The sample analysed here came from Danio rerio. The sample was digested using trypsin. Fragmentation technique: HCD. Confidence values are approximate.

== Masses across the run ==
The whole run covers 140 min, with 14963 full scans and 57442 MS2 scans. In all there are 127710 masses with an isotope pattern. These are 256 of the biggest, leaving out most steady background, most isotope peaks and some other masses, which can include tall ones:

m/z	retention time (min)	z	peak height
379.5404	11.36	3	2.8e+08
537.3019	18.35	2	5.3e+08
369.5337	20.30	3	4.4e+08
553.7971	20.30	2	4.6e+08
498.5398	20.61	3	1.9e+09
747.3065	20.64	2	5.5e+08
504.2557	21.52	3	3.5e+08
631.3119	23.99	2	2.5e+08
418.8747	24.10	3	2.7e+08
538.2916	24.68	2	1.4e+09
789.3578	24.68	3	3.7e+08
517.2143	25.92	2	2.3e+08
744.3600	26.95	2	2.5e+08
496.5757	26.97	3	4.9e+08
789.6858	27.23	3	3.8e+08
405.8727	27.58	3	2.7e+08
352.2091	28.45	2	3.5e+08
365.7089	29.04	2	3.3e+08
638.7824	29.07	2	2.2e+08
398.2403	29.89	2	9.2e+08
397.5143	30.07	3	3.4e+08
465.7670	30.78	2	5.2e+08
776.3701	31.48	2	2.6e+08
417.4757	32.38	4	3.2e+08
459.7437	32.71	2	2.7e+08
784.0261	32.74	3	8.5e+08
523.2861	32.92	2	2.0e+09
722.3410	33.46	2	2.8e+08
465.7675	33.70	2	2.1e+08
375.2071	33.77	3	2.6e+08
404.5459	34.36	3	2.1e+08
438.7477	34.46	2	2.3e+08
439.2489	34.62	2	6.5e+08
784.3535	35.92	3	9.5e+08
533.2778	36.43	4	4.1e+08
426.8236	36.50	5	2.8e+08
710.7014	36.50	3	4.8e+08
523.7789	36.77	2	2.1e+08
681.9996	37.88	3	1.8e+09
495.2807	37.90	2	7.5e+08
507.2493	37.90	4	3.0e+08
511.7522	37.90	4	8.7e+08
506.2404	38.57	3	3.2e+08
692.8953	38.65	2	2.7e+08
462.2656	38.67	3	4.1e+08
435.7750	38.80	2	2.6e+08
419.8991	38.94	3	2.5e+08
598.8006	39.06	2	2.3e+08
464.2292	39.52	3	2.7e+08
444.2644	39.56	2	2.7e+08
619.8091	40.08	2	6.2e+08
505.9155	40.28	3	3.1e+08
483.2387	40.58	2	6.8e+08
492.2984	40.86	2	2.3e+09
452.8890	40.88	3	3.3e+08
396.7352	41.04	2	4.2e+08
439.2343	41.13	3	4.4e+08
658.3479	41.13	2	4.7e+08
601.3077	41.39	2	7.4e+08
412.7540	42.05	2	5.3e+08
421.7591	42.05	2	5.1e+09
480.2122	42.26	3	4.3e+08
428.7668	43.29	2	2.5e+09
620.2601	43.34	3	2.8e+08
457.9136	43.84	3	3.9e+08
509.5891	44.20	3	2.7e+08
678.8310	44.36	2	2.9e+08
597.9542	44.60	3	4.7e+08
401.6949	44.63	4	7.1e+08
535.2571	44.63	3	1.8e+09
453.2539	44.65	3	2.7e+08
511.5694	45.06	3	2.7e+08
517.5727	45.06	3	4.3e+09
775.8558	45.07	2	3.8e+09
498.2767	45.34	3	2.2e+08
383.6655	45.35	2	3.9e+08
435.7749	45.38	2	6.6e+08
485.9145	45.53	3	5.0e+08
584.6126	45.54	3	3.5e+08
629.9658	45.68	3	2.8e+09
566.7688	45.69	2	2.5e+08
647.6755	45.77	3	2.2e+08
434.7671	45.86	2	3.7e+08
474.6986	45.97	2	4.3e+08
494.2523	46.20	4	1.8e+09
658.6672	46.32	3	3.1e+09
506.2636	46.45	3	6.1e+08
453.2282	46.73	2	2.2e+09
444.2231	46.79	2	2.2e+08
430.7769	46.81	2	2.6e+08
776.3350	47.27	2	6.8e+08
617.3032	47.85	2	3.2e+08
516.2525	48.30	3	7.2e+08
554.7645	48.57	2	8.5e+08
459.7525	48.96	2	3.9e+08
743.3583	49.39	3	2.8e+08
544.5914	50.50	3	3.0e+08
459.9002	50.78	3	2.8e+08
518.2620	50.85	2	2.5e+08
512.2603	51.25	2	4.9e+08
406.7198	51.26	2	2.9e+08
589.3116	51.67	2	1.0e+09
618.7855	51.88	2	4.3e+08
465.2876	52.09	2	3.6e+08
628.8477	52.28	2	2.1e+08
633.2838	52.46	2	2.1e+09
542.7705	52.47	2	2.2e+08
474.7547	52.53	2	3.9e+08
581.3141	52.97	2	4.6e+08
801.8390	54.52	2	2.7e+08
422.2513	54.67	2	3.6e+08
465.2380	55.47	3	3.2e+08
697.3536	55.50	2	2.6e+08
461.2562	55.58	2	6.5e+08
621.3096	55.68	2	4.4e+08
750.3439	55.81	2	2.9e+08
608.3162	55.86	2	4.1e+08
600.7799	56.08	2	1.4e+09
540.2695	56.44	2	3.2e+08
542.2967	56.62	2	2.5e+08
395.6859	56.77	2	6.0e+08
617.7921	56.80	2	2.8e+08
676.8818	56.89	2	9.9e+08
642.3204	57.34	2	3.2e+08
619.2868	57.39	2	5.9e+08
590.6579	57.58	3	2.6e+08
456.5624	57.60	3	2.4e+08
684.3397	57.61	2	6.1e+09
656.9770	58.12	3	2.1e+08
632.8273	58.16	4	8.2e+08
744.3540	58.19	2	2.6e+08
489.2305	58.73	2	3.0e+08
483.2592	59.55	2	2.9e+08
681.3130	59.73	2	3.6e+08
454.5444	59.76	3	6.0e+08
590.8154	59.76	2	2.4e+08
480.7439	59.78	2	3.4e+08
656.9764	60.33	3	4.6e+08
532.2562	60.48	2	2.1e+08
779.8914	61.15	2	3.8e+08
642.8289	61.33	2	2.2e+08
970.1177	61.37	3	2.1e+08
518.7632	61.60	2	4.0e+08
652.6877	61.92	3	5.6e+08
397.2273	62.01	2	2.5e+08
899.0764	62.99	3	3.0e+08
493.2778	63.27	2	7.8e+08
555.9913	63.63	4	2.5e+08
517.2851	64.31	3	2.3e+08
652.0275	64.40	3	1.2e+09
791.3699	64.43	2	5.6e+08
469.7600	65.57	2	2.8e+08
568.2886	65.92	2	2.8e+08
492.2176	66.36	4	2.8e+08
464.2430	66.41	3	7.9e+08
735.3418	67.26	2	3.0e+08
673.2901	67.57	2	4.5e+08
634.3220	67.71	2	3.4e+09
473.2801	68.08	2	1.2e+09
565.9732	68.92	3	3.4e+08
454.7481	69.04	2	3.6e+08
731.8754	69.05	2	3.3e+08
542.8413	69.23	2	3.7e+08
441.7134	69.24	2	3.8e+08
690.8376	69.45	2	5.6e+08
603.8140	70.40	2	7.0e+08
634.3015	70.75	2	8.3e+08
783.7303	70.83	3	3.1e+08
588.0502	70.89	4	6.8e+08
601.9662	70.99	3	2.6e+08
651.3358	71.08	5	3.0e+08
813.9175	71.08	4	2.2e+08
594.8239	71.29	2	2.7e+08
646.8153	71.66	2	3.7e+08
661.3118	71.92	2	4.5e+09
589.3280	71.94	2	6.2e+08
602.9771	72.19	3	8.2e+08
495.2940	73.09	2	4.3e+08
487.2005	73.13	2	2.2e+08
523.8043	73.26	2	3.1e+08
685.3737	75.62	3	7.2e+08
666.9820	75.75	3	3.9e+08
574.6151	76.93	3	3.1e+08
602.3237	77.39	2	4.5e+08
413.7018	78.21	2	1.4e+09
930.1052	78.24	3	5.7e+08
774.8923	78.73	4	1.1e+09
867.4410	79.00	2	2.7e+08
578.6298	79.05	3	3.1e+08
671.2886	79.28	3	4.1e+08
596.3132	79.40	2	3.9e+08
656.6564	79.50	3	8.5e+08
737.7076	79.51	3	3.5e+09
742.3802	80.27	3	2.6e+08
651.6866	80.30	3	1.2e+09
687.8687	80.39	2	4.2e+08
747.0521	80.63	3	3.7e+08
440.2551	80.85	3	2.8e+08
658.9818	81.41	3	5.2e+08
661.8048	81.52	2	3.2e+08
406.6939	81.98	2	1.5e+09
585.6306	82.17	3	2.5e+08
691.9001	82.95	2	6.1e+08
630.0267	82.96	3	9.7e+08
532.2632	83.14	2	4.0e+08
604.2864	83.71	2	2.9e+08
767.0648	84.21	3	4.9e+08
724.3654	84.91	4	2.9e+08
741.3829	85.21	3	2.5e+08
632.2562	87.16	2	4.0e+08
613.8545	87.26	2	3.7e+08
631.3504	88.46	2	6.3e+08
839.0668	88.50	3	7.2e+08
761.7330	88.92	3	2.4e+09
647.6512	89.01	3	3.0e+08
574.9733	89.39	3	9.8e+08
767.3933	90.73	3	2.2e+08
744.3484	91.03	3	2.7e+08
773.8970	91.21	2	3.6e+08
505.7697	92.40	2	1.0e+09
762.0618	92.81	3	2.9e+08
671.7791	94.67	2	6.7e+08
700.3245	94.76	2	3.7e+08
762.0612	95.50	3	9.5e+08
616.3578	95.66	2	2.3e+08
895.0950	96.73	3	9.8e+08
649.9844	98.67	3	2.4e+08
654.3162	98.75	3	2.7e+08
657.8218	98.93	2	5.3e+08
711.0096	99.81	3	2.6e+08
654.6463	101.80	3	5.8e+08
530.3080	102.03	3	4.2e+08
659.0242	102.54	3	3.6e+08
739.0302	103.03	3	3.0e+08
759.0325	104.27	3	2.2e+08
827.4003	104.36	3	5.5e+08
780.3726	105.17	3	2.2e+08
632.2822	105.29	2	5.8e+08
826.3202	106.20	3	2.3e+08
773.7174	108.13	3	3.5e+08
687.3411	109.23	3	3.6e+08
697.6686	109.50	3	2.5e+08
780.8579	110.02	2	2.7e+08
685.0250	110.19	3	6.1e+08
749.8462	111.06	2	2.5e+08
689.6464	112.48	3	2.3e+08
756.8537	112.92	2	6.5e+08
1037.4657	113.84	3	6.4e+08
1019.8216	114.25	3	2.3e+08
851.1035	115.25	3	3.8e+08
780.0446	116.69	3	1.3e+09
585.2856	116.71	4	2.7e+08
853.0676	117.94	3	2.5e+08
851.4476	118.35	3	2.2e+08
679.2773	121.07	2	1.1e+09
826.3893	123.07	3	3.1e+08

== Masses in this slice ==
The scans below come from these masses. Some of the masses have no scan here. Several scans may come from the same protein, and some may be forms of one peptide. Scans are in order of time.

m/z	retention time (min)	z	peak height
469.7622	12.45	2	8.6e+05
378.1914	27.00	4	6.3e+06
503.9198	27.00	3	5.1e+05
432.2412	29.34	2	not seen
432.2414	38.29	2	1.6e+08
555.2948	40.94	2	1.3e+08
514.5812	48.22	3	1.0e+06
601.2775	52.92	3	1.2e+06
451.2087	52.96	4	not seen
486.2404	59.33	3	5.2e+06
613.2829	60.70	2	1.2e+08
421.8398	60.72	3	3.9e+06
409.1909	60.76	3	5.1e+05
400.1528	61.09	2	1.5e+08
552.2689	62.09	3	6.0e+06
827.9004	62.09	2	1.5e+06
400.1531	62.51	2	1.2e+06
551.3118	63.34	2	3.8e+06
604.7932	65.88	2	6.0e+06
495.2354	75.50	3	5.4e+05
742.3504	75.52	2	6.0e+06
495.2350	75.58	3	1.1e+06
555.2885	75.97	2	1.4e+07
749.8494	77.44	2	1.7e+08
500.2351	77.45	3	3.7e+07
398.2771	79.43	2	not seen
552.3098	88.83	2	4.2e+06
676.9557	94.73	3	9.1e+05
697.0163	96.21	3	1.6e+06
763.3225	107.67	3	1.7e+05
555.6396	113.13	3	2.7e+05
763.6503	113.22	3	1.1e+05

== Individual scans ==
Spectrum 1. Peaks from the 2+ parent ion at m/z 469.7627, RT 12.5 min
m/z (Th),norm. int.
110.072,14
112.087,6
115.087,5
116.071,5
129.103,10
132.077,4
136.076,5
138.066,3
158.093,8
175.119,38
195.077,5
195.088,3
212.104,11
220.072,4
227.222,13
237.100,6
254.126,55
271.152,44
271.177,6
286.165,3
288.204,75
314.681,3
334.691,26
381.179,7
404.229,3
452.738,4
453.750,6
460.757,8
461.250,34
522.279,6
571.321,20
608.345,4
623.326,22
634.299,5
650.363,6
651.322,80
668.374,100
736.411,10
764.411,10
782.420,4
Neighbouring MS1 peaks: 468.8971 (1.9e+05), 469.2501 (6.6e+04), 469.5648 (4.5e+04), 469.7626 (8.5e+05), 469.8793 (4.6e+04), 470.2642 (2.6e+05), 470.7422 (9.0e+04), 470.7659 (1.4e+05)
Identified fragments: y1 (175.119), y2 (288.204), y5 (571.321), y5(2+) (286.165), y6 (668.374), y6(2+) (334.691), b2 (271.152), b5 (522.279), b6 (651.322), b7 (764.411), y1-17 (158.093), y2-17 (271.177), y6-18 (650.363), y7-17(2+) (404.229), b2-17 (254.126), b6-17 (634.299), a6 (623.326), a7 (736.411), prec-18(2+) (460.757), prec-17(2+) (461.250), internal PPGE (381.179), imm(R-17) (112.087)
First choice: NRPPGEIR [very high, 98%]
Protein: a variant or close relative of Uncharacterized protein isoform X1 (si:ch211-226h8.14, A0AC58IF52)

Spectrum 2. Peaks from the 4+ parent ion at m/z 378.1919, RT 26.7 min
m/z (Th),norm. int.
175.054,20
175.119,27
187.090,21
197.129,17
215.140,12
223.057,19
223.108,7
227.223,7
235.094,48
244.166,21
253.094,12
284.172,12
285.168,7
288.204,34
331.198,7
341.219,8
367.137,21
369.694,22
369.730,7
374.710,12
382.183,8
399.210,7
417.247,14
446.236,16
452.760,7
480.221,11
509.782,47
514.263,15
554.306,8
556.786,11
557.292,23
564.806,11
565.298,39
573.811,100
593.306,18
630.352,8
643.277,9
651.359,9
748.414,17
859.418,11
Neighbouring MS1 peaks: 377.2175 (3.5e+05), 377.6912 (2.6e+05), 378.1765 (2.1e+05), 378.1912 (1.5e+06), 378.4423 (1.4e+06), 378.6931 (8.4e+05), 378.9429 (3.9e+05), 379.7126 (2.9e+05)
Identified fragments: y1 (175.119), y2 (288.204), y3 (417.247), y4 (554.306), y5 (651.359), y6 (748.414), y6(2+) (374.710), y7(2+) (452.760), y8(2+) (509.782), y9(2+) (573.811), y10(2+) (630.352), y9-18(2+) (564.806), y9-17(2+) (565.298), a2 (223.057), internal QNR (399.210)
First choice: TC[+45.9877]IQNRPPHEIR [high, 90%]
Protein: a variant or close relative of Uncharacterized protein isoform X1 (si:ch211-226h8.14, A0AC58IF52)

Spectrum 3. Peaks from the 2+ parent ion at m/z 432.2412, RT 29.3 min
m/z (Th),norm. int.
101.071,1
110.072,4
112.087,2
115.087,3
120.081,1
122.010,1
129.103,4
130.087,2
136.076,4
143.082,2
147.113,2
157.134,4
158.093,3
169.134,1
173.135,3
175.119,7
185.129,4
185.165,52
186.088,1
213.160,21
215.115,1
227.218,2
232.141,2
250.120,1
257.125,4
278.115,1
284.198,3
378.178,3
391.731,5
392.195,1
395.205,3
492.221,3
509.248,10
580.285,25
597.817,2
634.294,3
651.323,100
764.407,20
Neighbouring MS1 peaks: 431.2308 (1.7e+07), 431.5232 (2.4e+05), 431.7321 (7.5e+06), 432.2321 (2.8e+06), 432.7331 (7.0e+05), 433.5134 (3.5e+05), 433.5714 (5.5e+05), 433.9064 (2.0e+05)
Identified fragments: y1 (175.119), y2 (232.141), y3 (395.205), y4 (509.248), y5 (580.285), y6 (651.323), y7 (764.407), b2 (213.160), b3 (284.198), y1-17 (158.093), y2-17 (215.115), y3-17 (378.178), y4-17 (492.221), y6-17 (634.294), a2 (185.165), internal AA-28 (115.087), internal AA (143.082), internal LA-28 (157.134), internal LA (185.129), internal AN (186.088), internal NY-28 (250.120), internal AAN (257.125), internal NY (278.115), imm(R-17) (112.087), imm(Y) (136.076)
First choice: VLAANYGR [moderate, 75%] or VIAANYGR [very low, 25%]
The sequence fits with Ile and with Leu.
Protein: a variant or close relative of Uncharacterized protein isoform X1 (si:ch211-226h8.14, A0AC58IF52)

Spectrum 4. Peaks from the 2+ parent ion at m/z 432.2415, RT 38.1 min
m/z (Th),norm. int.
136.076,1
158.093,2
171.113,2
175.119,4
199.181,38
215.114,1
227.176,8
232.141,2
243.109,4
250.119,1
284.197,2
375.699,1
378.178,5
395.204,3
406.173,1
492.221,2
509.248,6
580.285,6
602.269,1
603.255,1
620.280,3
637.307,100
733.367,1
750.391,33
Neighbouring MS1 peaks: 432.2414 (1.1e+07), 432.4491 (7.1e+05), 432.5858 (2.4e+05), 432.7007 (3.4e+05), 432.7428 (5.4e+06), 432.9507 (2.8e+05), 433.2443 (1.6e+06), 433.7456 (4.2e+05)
Identified fragments: y1 (175.119), y2 (232.141), y3 (395.204), y4 (509.248), y5 (580.285), y6 (637.307), y7 (750.391), y7(2+) (375.699), b2 (227.176), b3 (284.197), y1-17 (158.093), y2-17 (215.114), y3-17 (378.178), y4-17 (492.221), y6-17 (620.280), y7-17 (733.367), a2 (199.181), internal LG (171.113), internal GAN (243.109), internal GANY (406.173), imm(Y) (136.076)
First choice: ILGANYGR [very high, 99%]
Protein: a variant or close relative of Uncharacterized protein isoform X1 (si:ch211-226h8.14, A0AC58IF52)

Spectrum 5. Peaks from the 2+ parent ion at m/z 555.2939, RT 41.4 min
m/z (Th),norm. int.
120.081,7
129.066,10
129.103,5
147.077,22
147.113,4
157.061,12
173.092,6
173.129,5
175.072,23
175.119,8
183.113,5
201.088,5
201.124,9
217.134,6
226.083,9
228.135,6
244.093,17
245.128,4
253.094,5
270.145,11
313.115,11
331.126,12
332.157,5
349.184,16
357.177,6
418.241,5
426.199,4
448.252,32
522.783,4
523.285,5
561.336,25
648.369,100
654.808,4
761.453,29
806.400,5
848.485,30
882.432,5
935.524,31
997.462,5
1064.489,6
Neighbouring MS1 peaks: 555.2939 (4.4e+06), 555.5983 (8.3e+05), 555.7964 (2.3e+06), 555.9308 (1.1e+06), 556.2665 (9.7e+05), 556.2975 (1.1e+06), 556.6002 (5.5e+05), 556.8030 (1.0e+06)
Identified fragments: y1 (175.119), y3 (349.184), y4 (448.252), y5 (561.336), y6 (648.369), y7 (761.453), y8 (848.485), y9 (935.524), b2 (175.072), y2-17 (245.128), y3-17 (332.157), b2-18 (157.061), b3-18 (244.093), b4-18 (331.126), a2 (147.077), internal SL-28 (173.129), internal SL-18 (183.113), internal SL (201.124)
First choice: SSSSLSIVSSR [very high, 99%]
Protein: a variant or close relative of Uncharacterized protein isoform X1 (si:ch211-226h8.14, A0AC58IF52)
Probably mixed in: LNEPFEETTADDRK, 3+, precursor 555.60. Ions: y1 (147.113), b2 (228.135), b3 (357.177), y3 (418.241), y7 (806.400), y9 (1064.489)

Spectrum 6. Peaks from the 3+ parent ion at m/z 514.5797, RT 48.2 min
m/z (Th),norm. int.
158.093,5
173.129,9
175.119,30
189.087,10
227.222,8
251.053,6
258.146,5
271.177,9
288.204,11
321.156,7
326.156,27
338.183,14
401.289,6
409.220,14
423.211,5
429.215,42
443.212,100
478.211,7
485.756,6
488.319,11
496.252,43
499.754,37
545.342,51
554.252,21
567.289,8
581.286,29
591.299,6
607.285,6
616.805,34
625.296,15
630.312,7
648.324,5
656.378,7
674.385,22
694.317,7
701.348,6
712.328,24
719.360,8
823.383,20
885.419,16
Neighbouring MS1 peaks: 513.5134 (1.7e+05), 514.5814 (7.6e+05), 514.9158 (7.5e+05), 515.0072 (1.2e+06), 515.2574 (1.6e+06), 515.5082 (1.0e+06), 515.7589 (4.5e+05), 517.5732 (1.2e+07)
Identified fragments: y1 (175.119), y2 (288.204), y3 (401.289), y4 (488.319), y5 (545.342), y6 (674.385), y7 (823.383), b2 (189.087), b6 (648.324), b7 (719.360), y1-17 (158.093), y2-17 (271.177), y6-18 (656.378), b6-18 (630.312), b7-18 (701.348), internal GSI (258.146)
First choice: STKTETAC[+45.9877]EGSILR [high, 90%]
Protein: a variant or close relative of Uncharacterized protein isoform X1 (si:ch211-226h8.14, A0AC58IF52)
Probably mixed in: RHEMPPHIYAISESAYR, 4+, precursor 515.01. Ions: y2 (338.183), y3 (409.220), b3 (423.211), y4 (496.252), b4 (554.252), y5 (625.296), y6 (712.328), b7 (885.419)

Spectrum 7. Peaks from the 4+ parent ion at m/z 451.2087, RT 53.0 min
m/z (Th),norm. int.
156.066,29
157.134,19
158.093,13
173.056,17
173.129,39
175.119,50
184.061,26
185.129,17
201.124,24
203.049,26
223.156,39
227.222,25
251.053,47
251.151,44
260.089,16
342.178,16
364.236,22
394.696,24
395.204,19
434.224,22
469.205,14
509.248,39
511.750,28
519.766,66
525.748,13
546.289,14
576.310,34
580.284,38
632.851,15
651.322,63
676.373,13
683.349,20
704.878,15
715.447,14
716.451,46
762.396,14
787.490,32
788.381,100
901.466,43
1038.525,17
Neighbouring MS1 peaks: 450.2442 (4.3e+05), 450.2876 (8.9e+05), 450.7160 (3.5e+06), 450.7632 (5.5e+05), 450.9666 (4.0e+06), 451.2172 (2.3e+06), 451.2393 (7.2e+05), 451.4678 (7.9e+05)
Identified fragments: y1 (175.119), y3 (395.204), y4 (509.248), y5 (580.284), y6 (651.322), y7 (788.381), y7(2+) (394.696), y8 (901.466), y9 (1038.525), y9(2+) (519.766), y10(2+) (576.310), y11(2+) (632.851), y12(2+) (676.373), y13(2+) (704.878), y14(2+) (762.396), y1-17 (158.093), a2 (251.053), internal DG (173.056), internal SL-28 (173.129), internal SL (201.124), internal IH-28 (223.156), internal IH (251.151), internal DGS (260.089), internal LIH (364.236)
First choice: C[+45.9877]EDGSLIHIHAANYGR [high, 90%]
Protein: a variant or close relative of Uncharacterized protein isoform X1 (si:ch211-226h8.14, A0AC58IF52)

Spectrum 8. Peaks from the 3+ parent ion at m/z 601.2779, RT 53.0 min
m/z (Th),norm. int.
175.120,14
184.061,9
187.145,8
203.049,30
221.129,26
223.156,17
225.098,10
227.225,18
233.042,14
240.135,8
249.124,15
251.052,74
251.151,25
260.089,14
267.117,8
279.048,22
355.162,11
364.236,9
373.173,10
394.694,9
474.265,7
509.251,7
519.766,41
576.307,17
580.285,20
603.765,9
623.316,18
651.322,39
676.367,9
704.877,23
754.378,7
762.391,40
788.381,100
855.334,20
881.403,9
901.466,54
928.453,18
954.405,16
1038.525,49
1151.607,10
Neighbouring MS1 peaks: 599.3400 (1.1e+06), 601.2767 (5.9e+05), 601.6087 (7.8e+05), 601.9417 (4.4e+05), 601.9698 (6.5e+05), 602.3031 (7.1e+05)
The same neutral mass as scan 7, at another charge and at about the same time. The peaks in common include that scan's y7(2+), y8, y9, y9(2+), y10(2+), y12(2+), y13(2+) and y14(2+).
Identified fragments: y1 (175.120), y4 (509.251), y5 (580.285), y6 (651.322), y7 (788.381), y7(2+) (394.694), y8 (901.466), y9 (1038.525), y9(2+) (519.766), y10 (1151.607), y10(2+) (576.307), y12(2+) (676.367), y13(2+) (704.877), y14(2+) (762.391), b2 (279.048), a2 (251.052), internal IH-28 (223.156), internal IH (251.151), internal DGS (260.089), internal LIH (364.236), internal DGSL (373.173)
First choice: C[+45.9877]EDGSLIHIHAANYGR [high, 90%]
Protein: a variant or close relative of Uncharacterized protein isoform X1 (si:ch211-226h8.14, A0AC58IF52)

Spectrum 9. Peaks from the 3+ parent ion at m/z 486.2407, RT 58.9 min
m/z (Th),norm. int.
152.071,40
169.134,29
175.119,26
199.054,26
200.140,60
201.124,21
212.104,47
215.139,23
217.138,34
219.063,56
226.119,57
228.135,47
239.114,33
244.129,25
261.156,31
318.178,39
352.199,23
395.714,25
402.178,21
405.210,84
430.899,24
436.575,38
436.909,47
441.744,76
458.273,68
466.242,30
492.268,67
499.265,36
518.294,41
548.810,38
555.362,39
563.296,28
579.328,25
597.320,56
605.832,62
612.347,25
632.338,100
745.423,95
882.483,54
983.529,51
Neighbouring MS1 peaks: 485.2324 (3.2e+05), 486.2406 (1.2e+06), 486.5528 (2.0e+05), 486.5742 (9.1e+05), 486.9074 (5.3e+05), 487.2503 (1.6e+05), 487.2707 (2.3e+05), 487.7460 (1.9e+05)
Identified fragments: y2 (261.156), y3 (318.178), y4 (405.210), y5 (518.294), y6 (632.338), y7 (745.423), y8 (882.483), y8(2+) (441.744), y9 (983.529), y9(2+) (492.268), y10(2+) (548.810), y11(2+) (605.832), y12(3+) (436.575), y2-17 (244.129), y11-17(2+) (597.320), a2 (219.063), internal NL-28 (200.140), internal LS (201.124), internal PN (212.104), internal LT (215.139), internal NL (228.135), internal TH (239.114), internal LTH (352.199), internal NLTH (466.242), internal PNLTH (563.296), y12(3+) M+1 (436.909)
First choice: C[+45.9877]PNLTHLNLSGNK [high, 90%]
Protein: Acidic leucine-rich nuclear phosphoprotein 32 family member A (anp32a, Q7ZUP0)

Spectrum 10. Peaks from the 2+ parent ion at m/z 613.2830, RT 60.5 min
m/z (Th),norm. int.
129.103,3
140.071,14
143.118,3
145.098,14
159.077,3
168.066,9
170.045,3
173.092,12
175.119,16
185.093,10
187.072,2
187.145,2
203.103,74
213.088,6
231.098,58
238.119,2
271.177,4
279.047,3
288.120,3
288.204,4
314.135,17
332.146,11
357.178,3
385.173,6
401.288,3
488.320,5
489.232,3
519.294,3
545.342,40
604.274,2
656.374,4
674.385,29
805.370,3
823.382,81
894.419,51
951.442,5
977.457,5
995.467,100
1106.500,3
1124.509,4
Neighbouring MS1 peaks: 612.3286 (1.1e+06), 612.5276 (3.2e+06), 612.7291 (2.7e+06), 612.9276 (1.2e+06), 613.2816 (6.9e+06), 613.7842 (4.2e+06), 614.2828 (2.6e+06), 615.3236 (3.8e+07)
Relative to scan 6, the neutral mass is about 316.17 Da lighter. The peaks in common include that scan's y1, y2, y3, y4, y5, y6 and y7.
Identified fragments: y1 (175.119), y2 (288.204), y3 (401.288), y4 (488.320), y5 (545.342), y6 (674.385), y7 (823.382), y8 (894.419), y9 (995.467), y10 (1124.509), b2 (231.098), b3 (332.146), y2-17 (271.177), y6-18 (656.374), y7-18 (805.370), y9-18 (977.457), y9-18(2+) (489.232), y10-18 (1106.500), b2-18 (213.088), b3-18 (314.135), b4-18 (385.173), a2 (203.103), prec-18(2+) (604.274), internal TA-28 (145.098), internal EG-28 (159.077), internal TA (173.092), internal EG (187.072), internal C[+45.9877]E (279.047)
First choice: TETAC[+45.9877]EGSILR [high, 90%]
Protein: a variant or close relative of Uncharacterized protein isoform X1 (si:ch211-226h8.14, A0AC58IF52)

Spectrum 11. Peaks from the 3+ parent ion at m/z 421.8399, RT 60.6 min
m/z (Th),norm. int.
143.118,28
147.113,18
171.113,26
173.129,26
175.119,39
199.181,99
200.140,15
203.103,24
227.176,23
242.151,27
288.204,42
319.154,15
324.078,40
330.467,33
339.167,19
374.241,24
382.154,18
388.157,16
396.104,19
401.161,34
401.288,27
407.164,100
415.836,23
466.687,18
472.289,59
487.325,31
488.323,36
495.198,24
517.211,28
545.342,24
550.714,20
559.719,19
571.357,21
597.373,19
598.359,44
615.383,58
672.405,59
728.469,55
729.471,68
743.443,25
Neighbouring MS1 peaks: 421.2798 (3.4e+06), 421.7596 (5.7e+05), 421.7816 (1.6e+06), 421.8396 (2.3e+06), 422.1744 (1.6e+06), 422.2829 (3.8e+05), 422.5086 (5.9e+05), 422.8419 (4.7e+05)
Identified fragments: y1 (175.119), y2 (288.204), y3 (401.288), y4 (488.323), y5 (545.342), y8(2+) (466.687), y9(2+) (517.211), y10(3+) (388.157), a2 (203.103), prec-18(3+) (415.836)
First choice: TETAC[Methylthio]EGSILR and a calcium ion in place of two protons (+37.947 Da), position not fixed by the fragments [low, 40%]
Protein: a variant or close relative of Uncharacterized protein isoform X1 (si:ch211-226h8.14, A0AC58IF52), if the peptide is right

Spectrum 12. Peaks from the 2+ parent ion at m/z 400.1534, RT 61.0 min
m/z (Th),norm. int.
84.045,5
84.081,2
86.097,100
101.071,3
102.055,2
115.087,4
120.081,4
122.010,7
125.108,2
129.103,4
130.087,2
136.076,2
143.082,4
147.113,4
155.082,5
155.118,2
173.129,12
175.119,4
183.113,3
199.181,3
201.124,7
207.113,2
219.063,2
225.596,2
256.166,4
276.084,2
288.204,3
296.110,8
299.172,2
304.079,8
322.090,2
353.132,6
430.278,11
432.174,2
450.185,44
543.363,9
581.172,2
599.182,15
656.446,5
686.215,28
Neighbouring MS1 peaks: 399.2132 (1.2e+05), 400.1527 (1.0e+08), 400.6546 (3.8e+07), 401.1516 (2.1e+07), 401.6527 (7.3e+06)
Identified fragments: y1 (147.113), y2 (296.110), y3 (353.132), y4 (450.185), y4(2+) (225.596), y5 (599.182), y6 (686.215), b2 (201.124), y1-18 (129.103), y1-17 (130.087), y4-18 (432.174), b2-18 (183.113), a2 (173.129), internal PG (155.082), internal C[+45.9877]PG (304.079), imm(K-17) (84.081), imm(L/I) (86.097)
First choice: LSC[+45.9877]PGC[+45.9877]K [high, 90%]
Protein: a variant or close relative of Uncharacterized protein isoform X1 (si:ch211-226h8.14, A0AC58IF52)

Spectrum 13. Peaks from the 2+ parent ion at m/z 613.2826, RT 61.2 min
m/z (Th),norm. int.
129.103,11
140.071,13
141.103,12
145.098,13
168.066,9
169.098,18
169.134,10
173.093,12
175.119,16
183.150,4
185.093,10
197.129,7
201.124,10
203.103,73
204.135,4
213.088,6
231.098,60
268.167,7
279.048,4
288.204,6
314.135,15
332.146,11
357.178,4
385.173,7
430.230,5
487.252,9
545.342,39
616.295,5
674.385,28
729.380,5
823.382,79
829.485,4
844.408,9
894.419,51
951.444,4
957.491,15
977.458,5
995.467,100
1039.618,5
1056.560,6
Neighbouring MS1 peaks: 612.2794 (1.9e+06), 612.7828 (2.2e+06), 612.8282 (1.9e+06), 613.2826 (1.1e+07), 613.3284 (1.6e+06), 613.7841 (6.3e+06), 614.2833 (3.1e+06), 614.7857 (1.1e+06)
Same precursor as scan 10. The peaks in common include that scan's b3, y1, y2, y5, y6, y7, y8 and y9.
Identified fragments: y1 (175.119), y2 (288.204), y5 (545.342), y6 (674.385), y7 (823.382), y8 (894.419), y9 (995.467), b2 (231.098), b3 (332.146), y9-18 (977.458), b2-18 (213.088), b3-18 (314.135), b4-18 (385.173), a2 (203.103), internal TA-28 (145.098), internal TA (173.093), internal SI (201.124), internal C[+45.9877]E (279.048)
First choice: TETAC[+45.9877]EGSILR [high, 90%]
Protein: a variant or close relative of Uncharacterized protein isoform X1 (si:ch211-226h8.14, A0AC58IF52)

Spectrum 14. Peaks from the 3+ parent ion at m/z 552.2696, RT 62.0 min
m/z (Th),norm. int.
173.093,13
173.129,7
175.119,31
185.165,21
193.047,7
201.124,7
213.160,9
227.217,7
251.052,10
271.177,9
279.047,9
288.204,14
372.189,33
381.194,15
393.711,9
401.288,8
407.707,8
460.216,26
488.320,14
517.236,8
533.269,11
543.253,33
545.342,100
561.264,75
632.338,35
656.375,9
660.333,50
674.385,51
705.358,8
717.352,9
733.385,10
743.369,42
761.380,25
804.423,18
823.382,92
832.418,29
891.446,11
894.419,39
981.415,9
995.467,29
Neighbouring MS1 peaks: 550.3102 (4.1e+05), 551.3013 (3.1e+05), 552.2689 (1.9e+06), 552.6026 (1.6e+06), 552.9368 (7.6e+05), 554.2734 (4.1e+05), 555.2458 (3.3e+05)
Identified fragments: y1 (175.119), y2 (288.204), y3 (401.288), y4 (488.320), y5 (545.342), y6 (674.385), y7 (823.382), y8 (894.419), y9 (995.467), b4 (460.216), b5 (561.264), b6 (660.333), b7 (761.380), b7(2+) (381.194), b8 (832.418), b9 (981.415), y2-17 (271.177), y6-18 (656.375), b5-18 (543.253), b7-18 (743.369), b7-18(2+) (372.189), b8-18(2+) (407.707), a5 (533.269), a6 (632.338), a7 (733.385), a8 (804.423), internal TA (173.093), internal TV-28 (173.129), internal TV (201.124), internal C[+45.9877]E-28 (251.052), internal C[+45.9877]E (279.047)
First choice: RSSETVTAC[+45.9877]EGSILR [high, 90%]
Protein: Uncharacterized protein isoform X1 (si:ch211-226h8.14, A0AC58IF52)

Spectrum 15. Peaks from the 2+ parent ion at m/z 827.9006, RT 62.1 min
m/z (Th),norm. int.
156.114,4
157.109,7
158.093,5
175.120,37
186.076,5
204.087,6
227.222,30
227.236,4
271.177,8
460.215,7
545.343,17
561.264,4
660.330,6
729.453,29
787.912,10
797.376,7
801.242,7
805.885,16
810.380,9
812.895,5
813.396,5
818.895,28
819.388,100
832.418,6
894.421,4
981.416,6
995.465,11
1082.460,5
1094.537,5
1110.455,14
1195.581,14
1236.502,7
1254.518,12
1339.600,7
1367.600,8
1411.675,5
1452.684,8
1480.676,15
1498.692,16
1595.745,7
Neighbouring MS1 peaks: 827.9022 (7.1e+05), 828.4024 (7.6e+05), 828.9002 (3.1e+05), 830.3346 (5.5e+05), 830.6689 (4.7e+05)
Same neutral mass as scan 14, in a different charge state and at about the same time. The peaks in common include that scan's b5, b6, b8, b9, y1, y5, y8 and y9.
Identified fragments: y1 (175.120), y5 (545.343), y8 (894.421), y9 (995.465), y10 (1094.537), y11 (1195.581), y13 (1411.675), y14 (1498.692), b4 (460.215), b5 (561.264), b6 (660.330), b8 (832.418), b9 (981.416), b10 (1110.455), b12 (1254.518), b13 (1367.600), b14 (1480.676), y1-18 (157.109), y1-17 (158.093), y2-17 (271.177), b12-18 (1236.502), a10 (1082.460), a13 (1339.600), a14 (1452.684), prec-18(2+) (818.895), prec-17(2+) (819.388)
First choice: RSSETVTAC[+45.9877]EGSILR [high, 90%]
Protein: Uncharacterized protein isoform X1 (si:ch211-226h8.14, A0AC58IF52)

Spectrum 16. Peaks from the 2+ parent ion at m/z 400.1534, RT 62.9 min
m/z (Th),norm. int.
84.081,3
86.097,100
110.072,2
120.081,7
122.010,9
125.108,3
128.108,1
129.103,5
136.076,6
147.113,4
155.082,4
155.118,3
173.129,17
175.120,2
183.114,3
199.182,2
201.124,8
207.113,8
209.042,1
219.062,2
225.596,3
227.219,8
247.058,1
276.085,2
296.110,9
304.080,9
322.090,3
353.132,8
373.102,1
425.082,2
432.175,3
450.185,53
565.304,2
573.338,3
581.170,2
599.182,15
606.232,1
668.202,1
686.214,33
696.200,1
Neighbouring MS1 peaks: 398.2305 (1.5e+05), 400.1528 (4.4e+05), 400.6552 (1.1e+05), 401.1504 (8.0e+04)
The same precursor as scan 12, but 2 min later. Shared peaks include scan 12's b2, y1, y2, y3, y4, y4(2+), y5 and y6.
Identified fragments: y1 (147.113), y2 (296.110), y3 (353.132), y4 (450.185), y4(2+) (225.596), y5 (599.182), y6 (686.214), b2 (201.124), y1-18 (129.103), y4-18 (432.175), y6-18 (668.202), b2-18 (183.114), a2 (173.129), internal PG (155.082), internal C[+45.9877]P-28 (219.062), internal C[+45.9877]P (247.058), internal C[+45.9877]PG (304.080), imm(K-17) (84.081), imm(L/I) (86.097)
First choice: LSC[+45.9877]PGC[+45.9877]K [high, 90%]
Protein: a variant or close relative of Uncharacterized protein isoform X1 (si:ch211-226h8.14, A0AC58IF52)

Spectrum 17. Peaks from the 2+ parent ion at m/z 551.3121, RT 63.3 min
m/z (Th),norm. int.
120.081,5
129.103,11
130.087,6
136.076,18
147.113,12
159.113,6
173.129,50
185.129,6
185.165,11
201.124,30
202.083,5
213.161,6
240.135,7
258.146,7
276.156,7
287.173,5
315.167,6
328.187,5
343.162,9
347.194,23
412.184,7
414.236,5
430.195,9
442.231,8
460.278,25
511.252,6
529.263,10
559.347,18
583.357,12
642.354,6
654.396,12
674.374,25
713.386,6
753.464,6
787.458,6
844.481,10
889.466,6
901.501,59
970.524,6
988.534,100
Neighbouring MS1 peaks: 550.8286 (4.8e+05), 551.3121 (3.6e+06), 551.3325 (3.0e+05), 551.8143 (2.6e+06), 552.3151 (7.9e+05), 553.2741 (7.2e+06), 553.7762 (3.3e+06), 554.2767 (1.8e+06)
Identified fragments: y1 (147.113), y2 (276.156), y3 (347.194), y4 (460.278), y5 (559.347), y6 (674.374), y7 (787.458), y8 (844.481), y9 (901.501), y10 (988.534), b2 (201.124), b3 (258.146), b4 (315.167), b7 (642.354), y1-18 (129.103), y1-17 (130.087), y10-18 (970.524), b3-18 (240.135), a2 (173.129), a4 (287.173), internal LA (185.129), internal VL-28 (185.165), internal SGG (202.083), internal VL (213.161), internal LDV (328.187), internal GGLD (343.162)
First choice: ISGGLDVLAEK [very high, 99%]
Protein: a variant or close relative of Acidic leucine-rich nuclear phosphoprotein 32 family member A (anp32a, Q7ZUP0)

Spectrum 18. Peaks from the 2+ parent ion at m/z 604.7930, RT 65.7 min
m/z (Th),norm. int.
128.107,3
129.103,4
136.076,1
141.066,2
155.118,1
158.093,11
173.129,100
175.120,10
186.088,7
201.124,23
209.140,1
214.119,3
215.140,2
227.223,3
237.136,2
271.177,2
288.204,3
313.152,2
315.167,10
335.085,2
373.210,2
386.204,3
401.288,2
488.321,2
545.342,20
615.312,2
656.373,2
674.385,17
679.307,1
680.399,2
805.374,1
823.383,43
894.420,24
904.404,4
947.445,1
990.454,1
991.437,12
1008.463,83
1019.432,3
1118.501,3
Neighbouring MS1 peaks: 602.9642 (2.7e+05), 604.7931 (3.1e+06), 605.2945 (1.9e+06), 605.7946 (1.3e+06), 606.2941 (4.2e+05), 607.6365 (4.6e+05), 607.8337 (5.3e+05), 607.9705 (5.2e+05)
Identified fragments: y1 (175.120), y2 (288.204), y3 (401.288), y4 (488.321), y5 (545.342), y6 (674.385), y7 (823.383), y8 (894.420), y9 (1008.463), b2 (201.124), b3 (315.167), b4 (386.204), y1-17 (158.093), y2-17 (271.177), y6-18 (656.373), y7-18 (805.374), y9-18 (990.454), y9-17 (991.437), a2 (173.129), internal NA (186.088), internal VN (214.119), internal NAC[+45.9877] (335.085)
First choice: TVNAC[+45.9877]EGSILR [high, 90%]
Protein: a variant or close relative of Uncharacterized protein isoform X1 (si:ch211-226h8.14, A0AC58IF52)

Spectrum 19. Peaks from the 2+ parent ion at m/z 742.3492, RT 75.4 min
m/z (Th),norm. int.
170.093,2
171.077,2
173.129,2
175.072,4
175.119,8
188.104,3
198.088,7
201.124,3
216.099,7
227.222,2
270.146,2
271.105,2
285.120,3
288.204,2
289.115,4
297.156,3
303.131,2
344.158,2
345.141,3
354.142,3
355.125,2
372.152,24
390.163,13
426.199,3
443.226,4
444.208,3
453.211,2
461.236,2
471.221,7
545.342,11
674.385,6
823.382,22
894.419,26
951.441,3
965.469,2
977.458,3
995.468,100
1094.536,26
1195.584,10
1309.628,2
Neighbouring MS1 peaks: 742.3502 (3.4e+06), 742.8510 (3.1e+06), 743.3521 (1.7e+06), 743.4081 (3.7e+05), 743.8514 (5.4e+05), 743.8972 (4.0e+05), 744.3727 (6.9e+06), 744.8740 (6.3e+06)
Identified fragments: y1 (175.119), y2 (288.204), y5 (545.342), y6 (674.385), y7 (823.382), y8 (894.419), y9 (995.468), y10 (1094.536), y11 (1195.584), y12 (1309.628), b2 (175.072), b3 (289.115), b4 (390.163), y9-18 (977.458), b3-18 (271.105), b4-18 (372.152), b5-18 (471.221), internal TV-28 (173.129), internal NT-28 (188.104), internal NT-18 (198.088), internal TV (201.124), internal NT (216.099), internal SNT-18 (285.120), internal SNT (303.131)
First choice: SSNTVTAC[+45.9877]EGSILR [high, 90%]
Protein: a variant or close relative of Uncharacterized protein isoform X1 (si:ch211-226h8.14, A0AC58IF52)

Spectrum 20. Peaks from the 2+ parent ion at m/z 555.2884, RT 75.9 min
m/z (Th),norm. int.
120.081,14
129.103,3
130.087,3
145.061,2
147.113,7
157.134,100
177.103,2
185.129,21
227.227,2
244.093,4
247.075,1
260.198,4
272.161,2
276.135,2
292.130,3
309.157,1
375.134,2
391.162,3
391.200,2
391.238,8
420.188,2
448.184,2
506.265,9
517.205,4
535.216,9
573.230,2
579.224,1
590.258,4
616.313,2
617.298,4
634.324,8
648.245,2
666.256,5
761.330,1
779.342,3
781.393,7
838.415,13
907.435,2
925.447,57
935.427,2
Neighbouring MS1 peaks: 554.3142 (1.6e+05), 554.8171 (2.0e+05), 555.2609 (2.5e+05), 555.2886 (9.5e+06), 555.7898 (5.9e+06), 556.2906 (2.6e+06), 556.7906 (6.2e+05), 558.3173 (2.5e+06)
Identified fragments: y1 (147.113), y2 (260.198), y3 (391.238), y4 (506.265), y5 (634.324), y6 (781.393), y6(2+) (391.200), y7 (838.415), y8 (925.447), b2 (185.129), b3 (272.161), y1-18 (129.103), y1-17 (130.087), y5-18 (616.313), y5-17 (617.298), y8-18 (907.435), a2 (157.134), internal SG (145.061), internal QD (244.093), internal DM (247.075), internal FQ (276.135), internal SGF (292.130), internal QDM (375.134), internal FQD (391.162), internal SGFQ (420.188), internal GFQD (448.184), imm(F) (120.081)
First choice: AISGFQDMLK [very high, 99%]
Protein: ATP synthase subunit g (atp5l, Q6P6E0)

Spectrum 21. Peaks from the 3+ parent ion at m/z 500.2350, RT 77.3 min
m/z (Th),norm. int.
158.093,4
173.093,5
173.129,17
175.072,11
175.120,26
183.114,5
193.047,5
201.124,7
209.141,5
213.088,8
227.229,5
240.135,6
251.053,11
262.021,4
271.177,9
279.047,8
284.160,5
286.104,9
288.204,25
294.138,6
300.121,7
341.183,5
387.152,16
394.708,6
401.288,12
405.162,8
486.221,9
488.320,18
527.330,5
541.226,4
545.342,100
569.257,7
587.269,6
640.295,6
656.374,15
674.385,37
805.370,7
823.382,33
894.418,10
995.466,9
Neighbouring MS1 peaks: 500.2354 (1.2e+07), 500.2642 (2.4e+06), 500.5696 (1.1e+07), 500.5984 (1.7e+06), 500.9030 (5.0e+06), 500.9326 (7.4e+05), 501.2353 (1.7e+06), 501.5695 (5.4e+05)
Against scan 15, this peptide measures about 156.10 Da lighter. The peaks in common include that scan's y1, y5, y8 and y9. Moved by the same mass: scan 15's b5 to 405.162 (b4 here).
Identified fragments: y1 (175.120), y2 (288.204), y3 (401.288), y4 (488.320), y5 (545.342), y6 (674.385), y7 (823.382), y8 (894.418), y9 (995.466), b2 (175.072), b4 (405.162), y1-17 (158.093), y2-17 (271.177), y5-18 (527.330), y6-18 (656.374), y7-18 (805.370), b3-18 (286.104), b4-18 (387.152), b5-18 (486.221), b6-18 (587.269), internal TA (173.093), internal TV-28 (173.129), internal TV-18 (183.114), internal TV (201.124), internal C[+45.9877]E-28 (251.053), internal C[+45.9877]E (279.047)
First choice: SSETVTAC[+45.9877]EGSILR [high, 90%]
Protein: Uncharacterized protein isoform X1 (si:ch211-226h8.14, A0AC58IF52)

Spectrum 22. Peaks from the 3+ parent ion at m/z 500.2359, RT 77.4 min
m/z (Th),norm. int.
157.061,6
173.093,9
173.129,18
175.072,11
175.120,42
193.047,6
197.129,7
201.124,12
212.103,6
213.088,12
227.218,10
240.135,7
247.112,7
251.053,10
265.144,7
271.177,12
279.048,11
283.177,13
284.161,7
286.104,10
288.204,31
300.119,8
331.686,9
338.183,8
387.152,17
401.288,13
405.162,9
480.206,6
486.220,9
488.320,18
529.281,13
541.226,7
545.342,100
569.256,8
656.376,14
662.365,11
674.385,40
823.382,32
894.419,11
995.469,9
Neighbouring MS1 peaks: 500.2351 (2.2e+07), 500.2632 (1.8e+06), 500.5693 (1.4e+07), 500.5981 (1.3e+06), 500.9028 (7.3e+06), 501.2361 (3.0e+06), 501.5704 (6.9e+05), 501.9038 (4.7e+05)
Same precursor as scan 21 and at about the same time. Recurring here: that scan's y2, y3, y4, y5, y6, y7, y8 and y9.
Identified fragments: y1 (175.120), y2 (288.204), y3 (401.288), y4 (488.320), y5 (545.342), y6 (674.385), y7 (823.382), y8 (894.419), y9 (995.469), b2 (175.072), b4 (405.162), y2-17 (271.177), y6-18 (656.376), b2-18 (157.061), b3-18 (286.104), b4-18 (387.152), b5-18 (486.220), internal TA (173.093), internal TV-28 (173.129), internal TV (201.124), internal C[+45.9877]E-28 (251.053), internal C[+45.9877]E (279.048)
First choice: SSETVTAC[+45.9877]EGSILR [high, 90%]
Protein: Uncharacterized protein isoform X1 (si:ch211-226h8.14, A0AC58IF52)

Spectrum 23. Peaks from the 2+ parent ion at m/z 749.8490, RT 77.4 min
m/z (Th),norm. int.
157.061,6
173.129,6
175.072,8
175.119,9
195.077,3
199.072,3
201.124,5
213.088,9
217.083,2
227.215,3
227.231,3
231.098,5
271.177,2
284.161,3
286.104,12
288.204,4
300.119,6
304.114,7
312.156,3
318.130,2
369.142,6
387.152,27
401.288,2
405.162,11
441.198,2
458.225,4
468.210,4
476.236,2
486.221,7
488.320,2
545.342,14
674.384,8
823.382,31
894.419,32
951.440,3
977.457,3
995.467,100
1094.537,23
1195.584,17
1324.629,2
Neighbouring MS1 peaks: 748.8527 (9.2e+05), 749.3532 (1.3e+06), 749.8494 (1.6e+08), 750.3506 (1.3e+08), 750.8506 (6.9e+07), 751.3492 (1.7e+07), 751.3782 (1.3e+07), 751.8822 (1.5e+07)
Same neutral mass as scan 21, at another charge and at about the same time. The peaks in common include that scan's y2, y3, y4, y5, y6, y7, y8 and y9.
Identified fragments: y1 (175.119), y2 (288.204), y3 (401.288), y4 (488.320), y5 (545.342), y6 (674.384), y7 (823.382), y8 (894.419), y9 (995.467), y10 (1094.537), y11 (1195.584), y12 (1324.629), b2 (175.072), b3 (304.114), b4 (405.162), y2-17 (271.177), y9-18 (977.457), b2-18 (157.061), b3-18 (286.104), b4-18 (387.152), b5-18 (486.221), internal TV-28 (173.129), internal SE-18 (199.072), internal TV (201.124), internal ET-18 (213.088), internal SE (217.083), internal ET (231.098), internal SET-18 (300.119), internal SET (318.130)
First choice: SSETVTAC[+45.9877]EGSILR [high, 90%]
Protein: Uncharacterized protein isoform X1 (si:ch211-226h8.14, A0AC58IF52)

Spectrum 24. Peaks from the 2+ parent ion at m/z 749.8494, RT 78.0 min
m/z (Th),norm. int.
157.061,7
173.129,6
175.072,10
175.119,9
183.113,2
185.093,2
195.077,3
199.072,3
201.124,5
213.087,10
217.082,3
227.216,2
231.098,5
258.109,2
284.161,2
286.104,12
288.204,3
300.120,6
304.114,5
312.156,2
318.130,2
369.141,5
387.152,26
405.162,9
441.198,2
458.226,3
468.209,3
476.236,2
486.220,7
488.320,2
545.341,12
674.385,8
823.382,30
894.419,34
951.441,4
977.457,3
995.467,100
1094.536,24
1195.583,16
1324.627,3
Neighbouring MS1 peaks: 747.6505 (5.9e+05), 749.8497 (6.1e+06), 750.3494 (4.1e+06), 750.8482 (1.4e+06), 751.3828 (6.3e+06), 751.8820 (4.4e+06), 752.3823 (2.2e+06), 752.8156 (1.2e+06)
The same precursor as scan 23. Shared peaks include that scan's y5, y6, y7, y8, y9, y10, y11 and y12.
Identified fragments: y1 (175.119), y2 (288.204), y4 (488.320), y5 (545.341), y6 (674.385), y7 (823.382), y8 (894.419), y9 (995.467), y10 (1094.536), y11 (1195.583), y12 (1324.627), b2 (175.072), b3 (304.114), b4 (405.162), y9-18 (977.457), b2-18 (157.061), b3-18 (286.104), b4-18 (387.152), b5-18 (486.220), internal TV-28 (173.129), internal TV-18 (183.113), internal SE-18 (199.072), internal TV (201.124), internal ET-18 (213.087), internal SE (217.082), internal ET (231.098), internal SET-18 (300.120), internal SET (318.130)
First choice: SSETVTAC[+45.9877]EGSILR [high, 90%]
Protein: Uncharacterized protein isoform X1 (si:ch211-226h8.14, A0AC58IF52)

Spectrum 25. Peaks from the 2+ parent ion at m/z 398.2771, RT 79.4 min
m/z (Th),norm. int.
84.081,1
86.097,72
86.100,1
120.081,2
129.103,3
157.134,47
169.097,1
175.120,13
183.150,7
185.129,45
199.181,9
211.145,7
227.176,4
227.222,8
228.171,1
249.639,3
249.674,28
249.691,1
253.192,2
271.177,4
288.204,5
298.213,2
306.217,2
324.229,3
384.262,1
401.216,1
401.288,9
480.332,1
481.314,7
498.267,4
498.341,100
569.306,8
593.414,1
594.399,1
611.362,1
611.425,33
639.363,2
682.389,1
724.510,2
Identified fragments: y1 (175.120), y2 (288.204), y3 (401.288), y4 (498.341), y4(2+) (249.674), y5 (611.425), y5(2+) (306.217), y6 (724.510), b2 (185.129), b3 (298.213), y2-17 (271.177), y3-17 (384.262), y4-18 (480.332), y4-17 (481.314), y5-17 (594.399), a2 (157.134), internal LP-28 (183.150), internal LL-28 (199.181), internal LP (211.145), internal LL (227.176), internal LLP (324.229), imm(L/I) (86.097)
First choice: ALLPILR [moderate, 75%] or ALLPLLR [very low, 25%]
The sequence fits with Ile and with Leu.
Protein: carbonyl reductase (NADPH) (cbr1l, A0A8N7UZW2)

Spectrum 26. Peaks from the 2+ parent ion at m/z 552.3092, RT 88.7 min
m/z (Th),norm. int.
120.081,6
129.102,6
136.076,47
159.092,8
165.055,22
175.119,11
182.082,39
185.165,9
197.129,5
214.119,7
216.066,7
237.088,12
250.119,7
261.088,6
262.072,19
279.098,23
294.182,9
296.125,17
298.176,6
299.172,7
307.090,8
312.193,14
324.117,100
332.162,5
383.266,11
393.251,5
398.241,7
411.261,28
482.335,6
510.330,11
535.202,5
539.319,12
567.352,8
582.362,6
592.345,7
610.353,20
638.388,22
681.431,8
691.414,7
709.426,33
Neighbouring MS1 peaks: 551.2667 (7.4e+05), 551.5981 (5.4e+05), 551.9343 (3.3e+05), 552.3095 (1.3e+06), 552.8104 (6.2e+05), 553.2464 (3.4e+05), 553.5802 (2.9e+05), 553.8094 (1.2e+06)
Identified fragments: y1 (182.082), y2 (296.125), b2 (197.129), b3 (298.176), b4 (411.261), b5 (510.330), b6 (567.352), b7 (638.388), b8 (709.426), y2-17 (279.098), b4-18 (393.251), b8-18 (691.414), a4 (383.266), a5 (482.335), a8 (681.431), internal VN (214.119), internal PTL-18 (294.182), internal VGAA (299.172), internal PTL (312.193), internal PTLVGA (539.319), imm(Y) (136.076)
First choice: VPTLVGAAVNY [very high, 99%]
Protein: ATP synthase subunit g (atp5l, Q6P6E0)

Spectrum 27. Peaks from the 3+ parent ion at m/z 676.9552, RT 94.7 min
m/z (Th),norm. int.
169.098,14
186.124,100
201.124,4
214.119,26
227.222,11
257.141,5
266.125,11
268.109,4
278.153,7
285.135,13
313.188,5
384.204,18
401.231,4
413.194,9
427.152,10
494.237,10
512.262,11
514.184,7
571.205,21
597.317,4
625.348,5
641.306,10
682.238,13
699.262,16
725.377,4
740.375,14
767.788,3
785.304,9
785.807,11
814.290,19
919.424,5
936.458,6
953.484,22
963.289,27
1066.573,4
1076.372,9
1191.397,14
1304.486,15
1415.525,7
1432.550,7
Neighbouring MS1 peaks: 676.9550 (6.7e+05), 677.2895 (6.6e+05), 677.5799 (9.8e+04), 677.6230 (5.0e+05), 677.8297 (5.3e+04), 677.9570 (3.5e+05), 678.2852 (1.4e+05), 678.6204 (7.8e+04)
Identified fragments: y2 (278.153), y3 (427.152), y4 (514.184), y5 (571.205), y6 (699.262), y7 (814.290), y8 (963.289), y9 (1076.372), y10 (1191.397), y11 (1304.486), y12 (1432.550), y13(2+) (785.304), b2 (214.119), b3 (313.188), b5 (597.317), b6 (725.377), b8 (953.484), b9 (1066.573), y6-17 (682.238), y12-17 (1415.525), b8-17 (936.458), a2 (186.124), internal FH-28 (257.141), internal HQ (266.125), internal FH (285.135), internal VFH (384.204), internal FHQ (413.194), internal HQLD (494.237), internal VFHQ (512.262), y13(2+) M+1 (785.807)
First choice: NVVFHQLDIC[+45.9877]DQGSC[+45.9877]MK [high, 90%]
Protein: carbonyl reductase (NADPH) (cbr1l, A0A8N7UZW2)

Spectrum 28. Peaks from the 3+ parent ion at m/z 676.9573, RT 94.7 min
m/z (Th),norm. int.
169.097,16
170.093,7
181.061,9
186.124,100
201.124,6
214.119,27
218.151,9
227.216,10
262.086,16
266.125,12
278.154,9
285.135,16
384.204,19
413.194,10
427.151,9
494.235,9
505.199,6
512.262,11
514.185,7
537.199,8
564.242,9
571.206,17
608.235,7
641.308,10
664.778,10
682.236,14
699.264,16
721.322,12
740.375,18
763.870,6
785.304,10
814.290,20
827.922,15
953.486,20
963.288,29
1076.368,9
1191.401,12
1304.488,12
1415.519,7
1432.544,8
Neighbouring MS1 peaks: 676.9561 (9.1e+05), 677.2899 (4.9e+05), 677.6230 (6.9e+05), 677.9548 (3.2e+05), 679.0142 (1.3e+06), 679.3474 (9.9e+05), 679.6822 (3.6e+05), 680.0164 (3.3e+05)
Same precursor as scan 27 and at about the same time. The peaks in common include scan 27's y6, y7, y8, y9, y10, y11, y12 and y13(2+).
Identified fragments: y2 (278.154), y3 (427.151), y4 (514.185), y5 (571.206), y6 (699.264), y7 (814.290), y8 (963.288), y9 (1076.368), y10 (1191.401), y11 (1304.488), y12 (1432.544), y13(2+) (785.304), b2 (214.119), b8 (953.486), y6-17 (682.236), y12-17 (1415.519), b12-17(2+) (721.322), a2 (186.124), internal HQ (266.125), internal FH (285.135), internal VFH (384.204), internal FHQ (413.194), internal HQLD (494.235), internal VFHQ (512.262)
First choice: NVVFHQLDIC[+45.9877]DQGSC[+45.9877]MK [high, 90%]
Protein: carbonyl reductase (NADPH) (cbr1l, A0A8N7UZW2)

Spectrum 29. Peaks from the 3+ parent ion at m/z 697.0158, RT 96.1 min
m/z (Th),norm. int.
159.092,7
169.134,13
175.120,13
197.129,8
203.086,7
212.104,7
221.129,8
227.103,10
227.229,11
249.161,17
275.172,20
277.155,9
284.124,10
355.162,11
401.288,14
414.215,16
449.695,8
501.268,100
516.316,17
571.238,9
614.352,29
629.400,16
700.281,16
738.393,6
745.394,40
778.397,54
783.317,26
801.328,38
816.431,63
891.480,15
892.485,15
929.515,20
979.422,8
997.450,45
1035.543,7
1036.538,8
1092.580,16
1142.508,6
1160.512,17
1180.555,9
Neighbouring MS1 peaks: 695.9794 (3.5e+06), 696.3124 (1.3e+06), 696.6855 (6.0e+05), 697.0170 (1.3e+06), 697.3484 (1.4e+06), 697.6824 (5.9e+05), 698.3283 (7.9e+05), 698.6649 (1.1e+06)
Identified fragments: y3 (275.172), y5 (501.268), y6 (614.352), y7 (745.394), y8 (816.431), y9 (929.515), y10 (1092.580), b6 (571.238), b7 (700.281), b8 (801.328), b10 (997.450), b11 (1160.512), b8-18 (783.317), b11-18 (1142.508), internal PV-28 (169.134), internal PV (197.129), internal AM (203.086), internal PE (227.103), internal YL-28 (249.161), internal YL (277.155), internal PEG (284.124), internal PEGA (355.162)
First choice: SPEEGAETPVYLAMLPEGAK [high, 90%]
Protein: carbonyl reductase (NADPH) (cbr1l, A0A8N7UZW2)

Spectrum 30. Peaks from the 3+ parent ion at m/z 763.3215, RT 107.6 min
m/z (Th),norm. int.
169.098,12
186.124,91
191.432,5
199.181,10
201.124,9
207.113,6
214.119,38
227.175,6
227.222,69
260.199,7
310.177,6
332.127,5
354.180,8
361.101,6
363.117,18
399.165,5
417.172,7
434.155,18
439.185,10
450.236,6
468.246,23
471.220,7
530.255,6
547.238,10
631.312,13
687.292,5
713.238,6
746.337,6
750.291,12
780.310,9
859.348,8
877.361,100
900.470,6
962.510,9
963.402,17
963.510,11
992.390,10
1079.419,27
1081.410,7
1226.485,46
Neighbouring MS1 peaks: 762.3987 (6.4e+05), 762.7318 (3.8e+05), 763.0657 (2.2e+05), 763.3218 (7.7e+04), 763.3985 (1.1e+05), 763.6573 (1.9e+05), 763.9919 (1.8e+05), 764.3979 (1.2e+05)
Identified fragments: y2 (310.177), y4 (468.246), y5 (631.312), y6 (780.310), y7 (877.361), y7(2+) (439.185), y8 (992.390), y9 (1079.419), y10 (1226.485), b2 (214.119), b3 (363.117), b4 (434.155), b5 (547.238), b10 (963.402), y4-18 (450.236), y7-18 (859.348), b7-18 (687.292), a2 (186.124), internal IS (201.124)
First choice: NVC[+45.9877]AISASNGVFSDPC[+45.9877]YGTYK [high, 90%]
Protein: a variant or close relative of Uncharacterized protein isoform X1 (si:ch211-226h8.14, A0AC58IF52)

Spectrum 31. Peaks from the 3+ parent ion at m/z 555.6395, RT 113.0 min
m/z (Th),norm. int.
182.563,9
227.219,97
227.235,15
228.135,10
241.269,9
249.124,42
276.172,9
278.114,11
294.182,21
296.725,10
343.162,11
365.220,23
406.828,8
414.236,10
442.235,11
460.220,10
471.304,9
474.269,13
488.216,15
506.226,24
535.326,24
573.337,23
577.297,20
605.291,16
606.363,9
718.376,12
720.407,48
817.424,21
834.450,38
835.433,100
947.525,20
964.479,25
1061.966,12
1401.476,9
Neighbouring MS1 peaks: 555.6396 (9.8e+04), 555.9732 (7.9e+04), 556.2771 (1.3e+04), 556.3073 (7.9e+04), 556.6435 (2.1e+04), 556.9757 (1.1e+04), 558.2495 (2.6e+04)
Identified fragments: y2 (294.182), y3 (365.220), y5 (535.326), y6 (606.363), y7 (720.407), y8 (834.450), y9 (947.525), y9(2+) (474.269), b3 (278.114), b5 (506.226), b6 (605.291), b7 (718.376), y2-18 (276.172), y8-17 (817.424), b5-18 (488.216), a6 (577.297), internal GGL (228.135), internal GGLD (343.162)
First choice: YGGLDVLINNAGIAFK [very high, 99%]
Protein: carbonyl reductase (NADPH) (cbr1l, A0A8N7UZW2)

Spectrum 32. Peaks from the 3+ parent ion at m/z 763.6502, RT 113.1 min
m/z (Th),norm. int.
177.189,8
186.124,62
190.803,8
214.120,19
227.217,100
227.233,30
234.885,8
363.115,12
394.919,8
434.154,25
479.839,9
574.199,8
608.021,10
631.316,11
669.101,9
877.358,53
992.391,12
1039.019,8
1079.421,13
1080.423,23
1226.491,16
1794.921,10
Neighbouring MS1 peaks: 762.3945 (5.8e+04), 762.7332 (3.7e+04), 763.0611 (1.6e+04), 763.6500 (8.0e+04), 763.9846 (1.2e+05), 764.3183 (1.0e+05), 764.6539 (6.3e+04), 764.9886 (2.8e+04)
Compared with scan 30, this peptide measures about 0.99 Da heavier. Recurring here: scan 30's b2, b3, b4, y5, y7, y8, y9 and y10.
Identified fragments: y5 (631.316), y7 (877.358), y8 (992.391), y9 (1079.421), y10 (1226.491), b2 (214.120), b3 (363.115), b4 (434.154), a2 (186.124)
First choice: NVC[+45.9877]AISASN[+0.9840]GVFSDPC[+45.9877]YGTYK [high, 90%]
Protein: a variant or close relative of Uncharacterized protein isoform X1 (si:ch211-226h8.14, A0AC58IF52)

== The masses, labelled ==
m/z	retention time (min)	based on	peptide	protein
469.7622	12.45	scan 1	NRPPGEIR	a variant or close relative of si:ch211-226h8.14
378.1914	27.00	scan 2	TC[+45.9877]IQNRPPHEIR	a variant or close relative of si:ch211-226h8.14
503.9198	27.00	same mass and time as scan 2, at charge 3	TC[+45.9877]IQNRPPHEIR	a variant or close relative of si:ch211-226h8.14
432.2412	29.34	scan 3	VLAANYGR (I or L uncertain)	a variant or close relative of si:ch211-226h8.14
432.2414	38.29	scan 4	ILGANYGR	a variant or close relative of si:ch211-226h8.14
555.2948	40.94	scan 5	SSSSLSIVSSR	a variant or close relative of si:ch211-226h8.14
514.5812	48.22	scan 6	STKTETAC[+45.9877]EGSILR	a variant or close relative of si:ch211-226h8.14
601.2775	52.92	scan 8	C[+45.9877]EDGSLIHIHAANYGR	a variant or close relative of si:ch211-226h8.14
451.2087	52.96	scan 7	C[+45.9877]EDGSLIHIHAANYGR	a variant or close relative of si:ch211-226h8.14
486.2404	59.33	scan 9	C[+45.9877]PNLTHLNLSGNK	anp32a
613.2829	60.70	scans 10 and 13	TETAC[+45.9877]EGSILR	a variant or close relative of si:ch211-226h8.14
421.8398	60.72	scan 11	TETAC[Methylthio]EGSILR and a calcium ion in place of two protons (+37.947 Da), position not fixed by the fragments (only a guess)	a variant or close relative of si:ch211-226h8.14, if the peptide is right
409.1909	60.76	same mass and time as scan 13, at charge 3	TETAC[+45.9877]EGSILR	a variant or close relative of si:ch211-226h8.14
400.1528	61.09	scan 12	LSC[+45.9877]PGC[+45.9877]K	a variant or close relative of si:ch211-226h8.14
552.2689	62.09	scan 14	RSSETVTAC[+45.9877]EGSILR	si:ch211-226h8.14
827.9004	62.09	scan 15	RSSETVTAC[+45.9877]EGSILR	si:ch211-226h8.14
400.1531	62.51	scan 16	LSC[+45.9877]PGC[+45.9877]K	a variant or close relative of si:ch211-226h8.14
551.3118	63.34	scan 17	ISGGLDVLAEK	a variant or close relative of anp32a
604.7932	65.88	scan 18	TVNAC[+45.9877]EGSILR	a variant or close relative of si:ch211-226h8.14
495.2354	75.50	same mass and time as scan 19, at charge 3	SSNTVTAC[+45.9877]EGSILR	a variant or close relative of si:ch211-226h8.14
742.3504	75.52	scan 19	SSNTVTAC[+45.9877]EGSILR	a variant or close relative of si:ch211-226h8.14
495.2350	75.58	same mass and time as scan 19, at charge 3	SSNTVTAC[+45.9877]EGSILR	a variant or close relative of si:ch211-226h8.14
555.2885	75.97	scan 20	AISGFQDMLK	atp5l
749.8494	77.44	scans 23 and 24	SSETVTAC[+45.9877]EGSILR	si:ch211-226h8.14
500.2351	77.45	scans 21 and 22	SSETVTAC[+45.9877]EGSILR	si:ch211-226h8.14
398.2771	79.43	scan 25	ALLPILR (I or L uncertain)	cbr1l
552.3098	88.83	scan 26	VPTLVGAAVNY	atp5l
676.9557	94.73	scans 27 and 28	NVVFHQLDIC[+45.9877]DQGSC[+45.9877]MK	cbr1l
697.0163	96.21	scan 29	SPEEGAETPVYLAMLPEGAK	cbr1l
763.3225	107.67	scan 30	NVC[+45.9877]AISASNGVFSDPC[+45.9877]YGTYK	a variant or close relative of si:ch211-226h8.14
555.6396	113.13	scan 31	YGGLDVLINNAGIAFK	cbr1l
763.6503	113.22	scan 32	NVC[+45.9877]AISASN[+0.9840]GVFSDPC[+45.9877]YGTYK	a variant or close relative of si:ch211-226h8.14

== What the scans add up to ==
- Scans 1, 2, 3, 4, 5, 6, 7, 8, 10, 12, 13, 14, 15, 16, 18, 19, 21, 22, 23, 24, 30 and 32: 14 peptides of Uncharacterized protein isoform X1 (si:ch211-226h8.14, A0AC58IF52) or of its close relatives. Scan 11 may belong here too.
- Scans 9 and 17: 2 peptides of Acidic leucine-rich nuclear phosphoprotein 32 family member A (anp32a, Q7ZUP0) or of its close relatives.
- Scans 20 and 26: 2 peptides of ATP synthase subunit g (atp5l, Q6P6E0). These scans cover residues 12-22 and 49-58 of its 103 residues.
- Scans 25, 27, 28, 29 and 31: 4 peptides of carbonyl reductase (NADPH) (cbr1l, A0A8N7UZW2). These scans cover residues 56-72, 81-96, 124-130 and 243-262 of its 277 residues.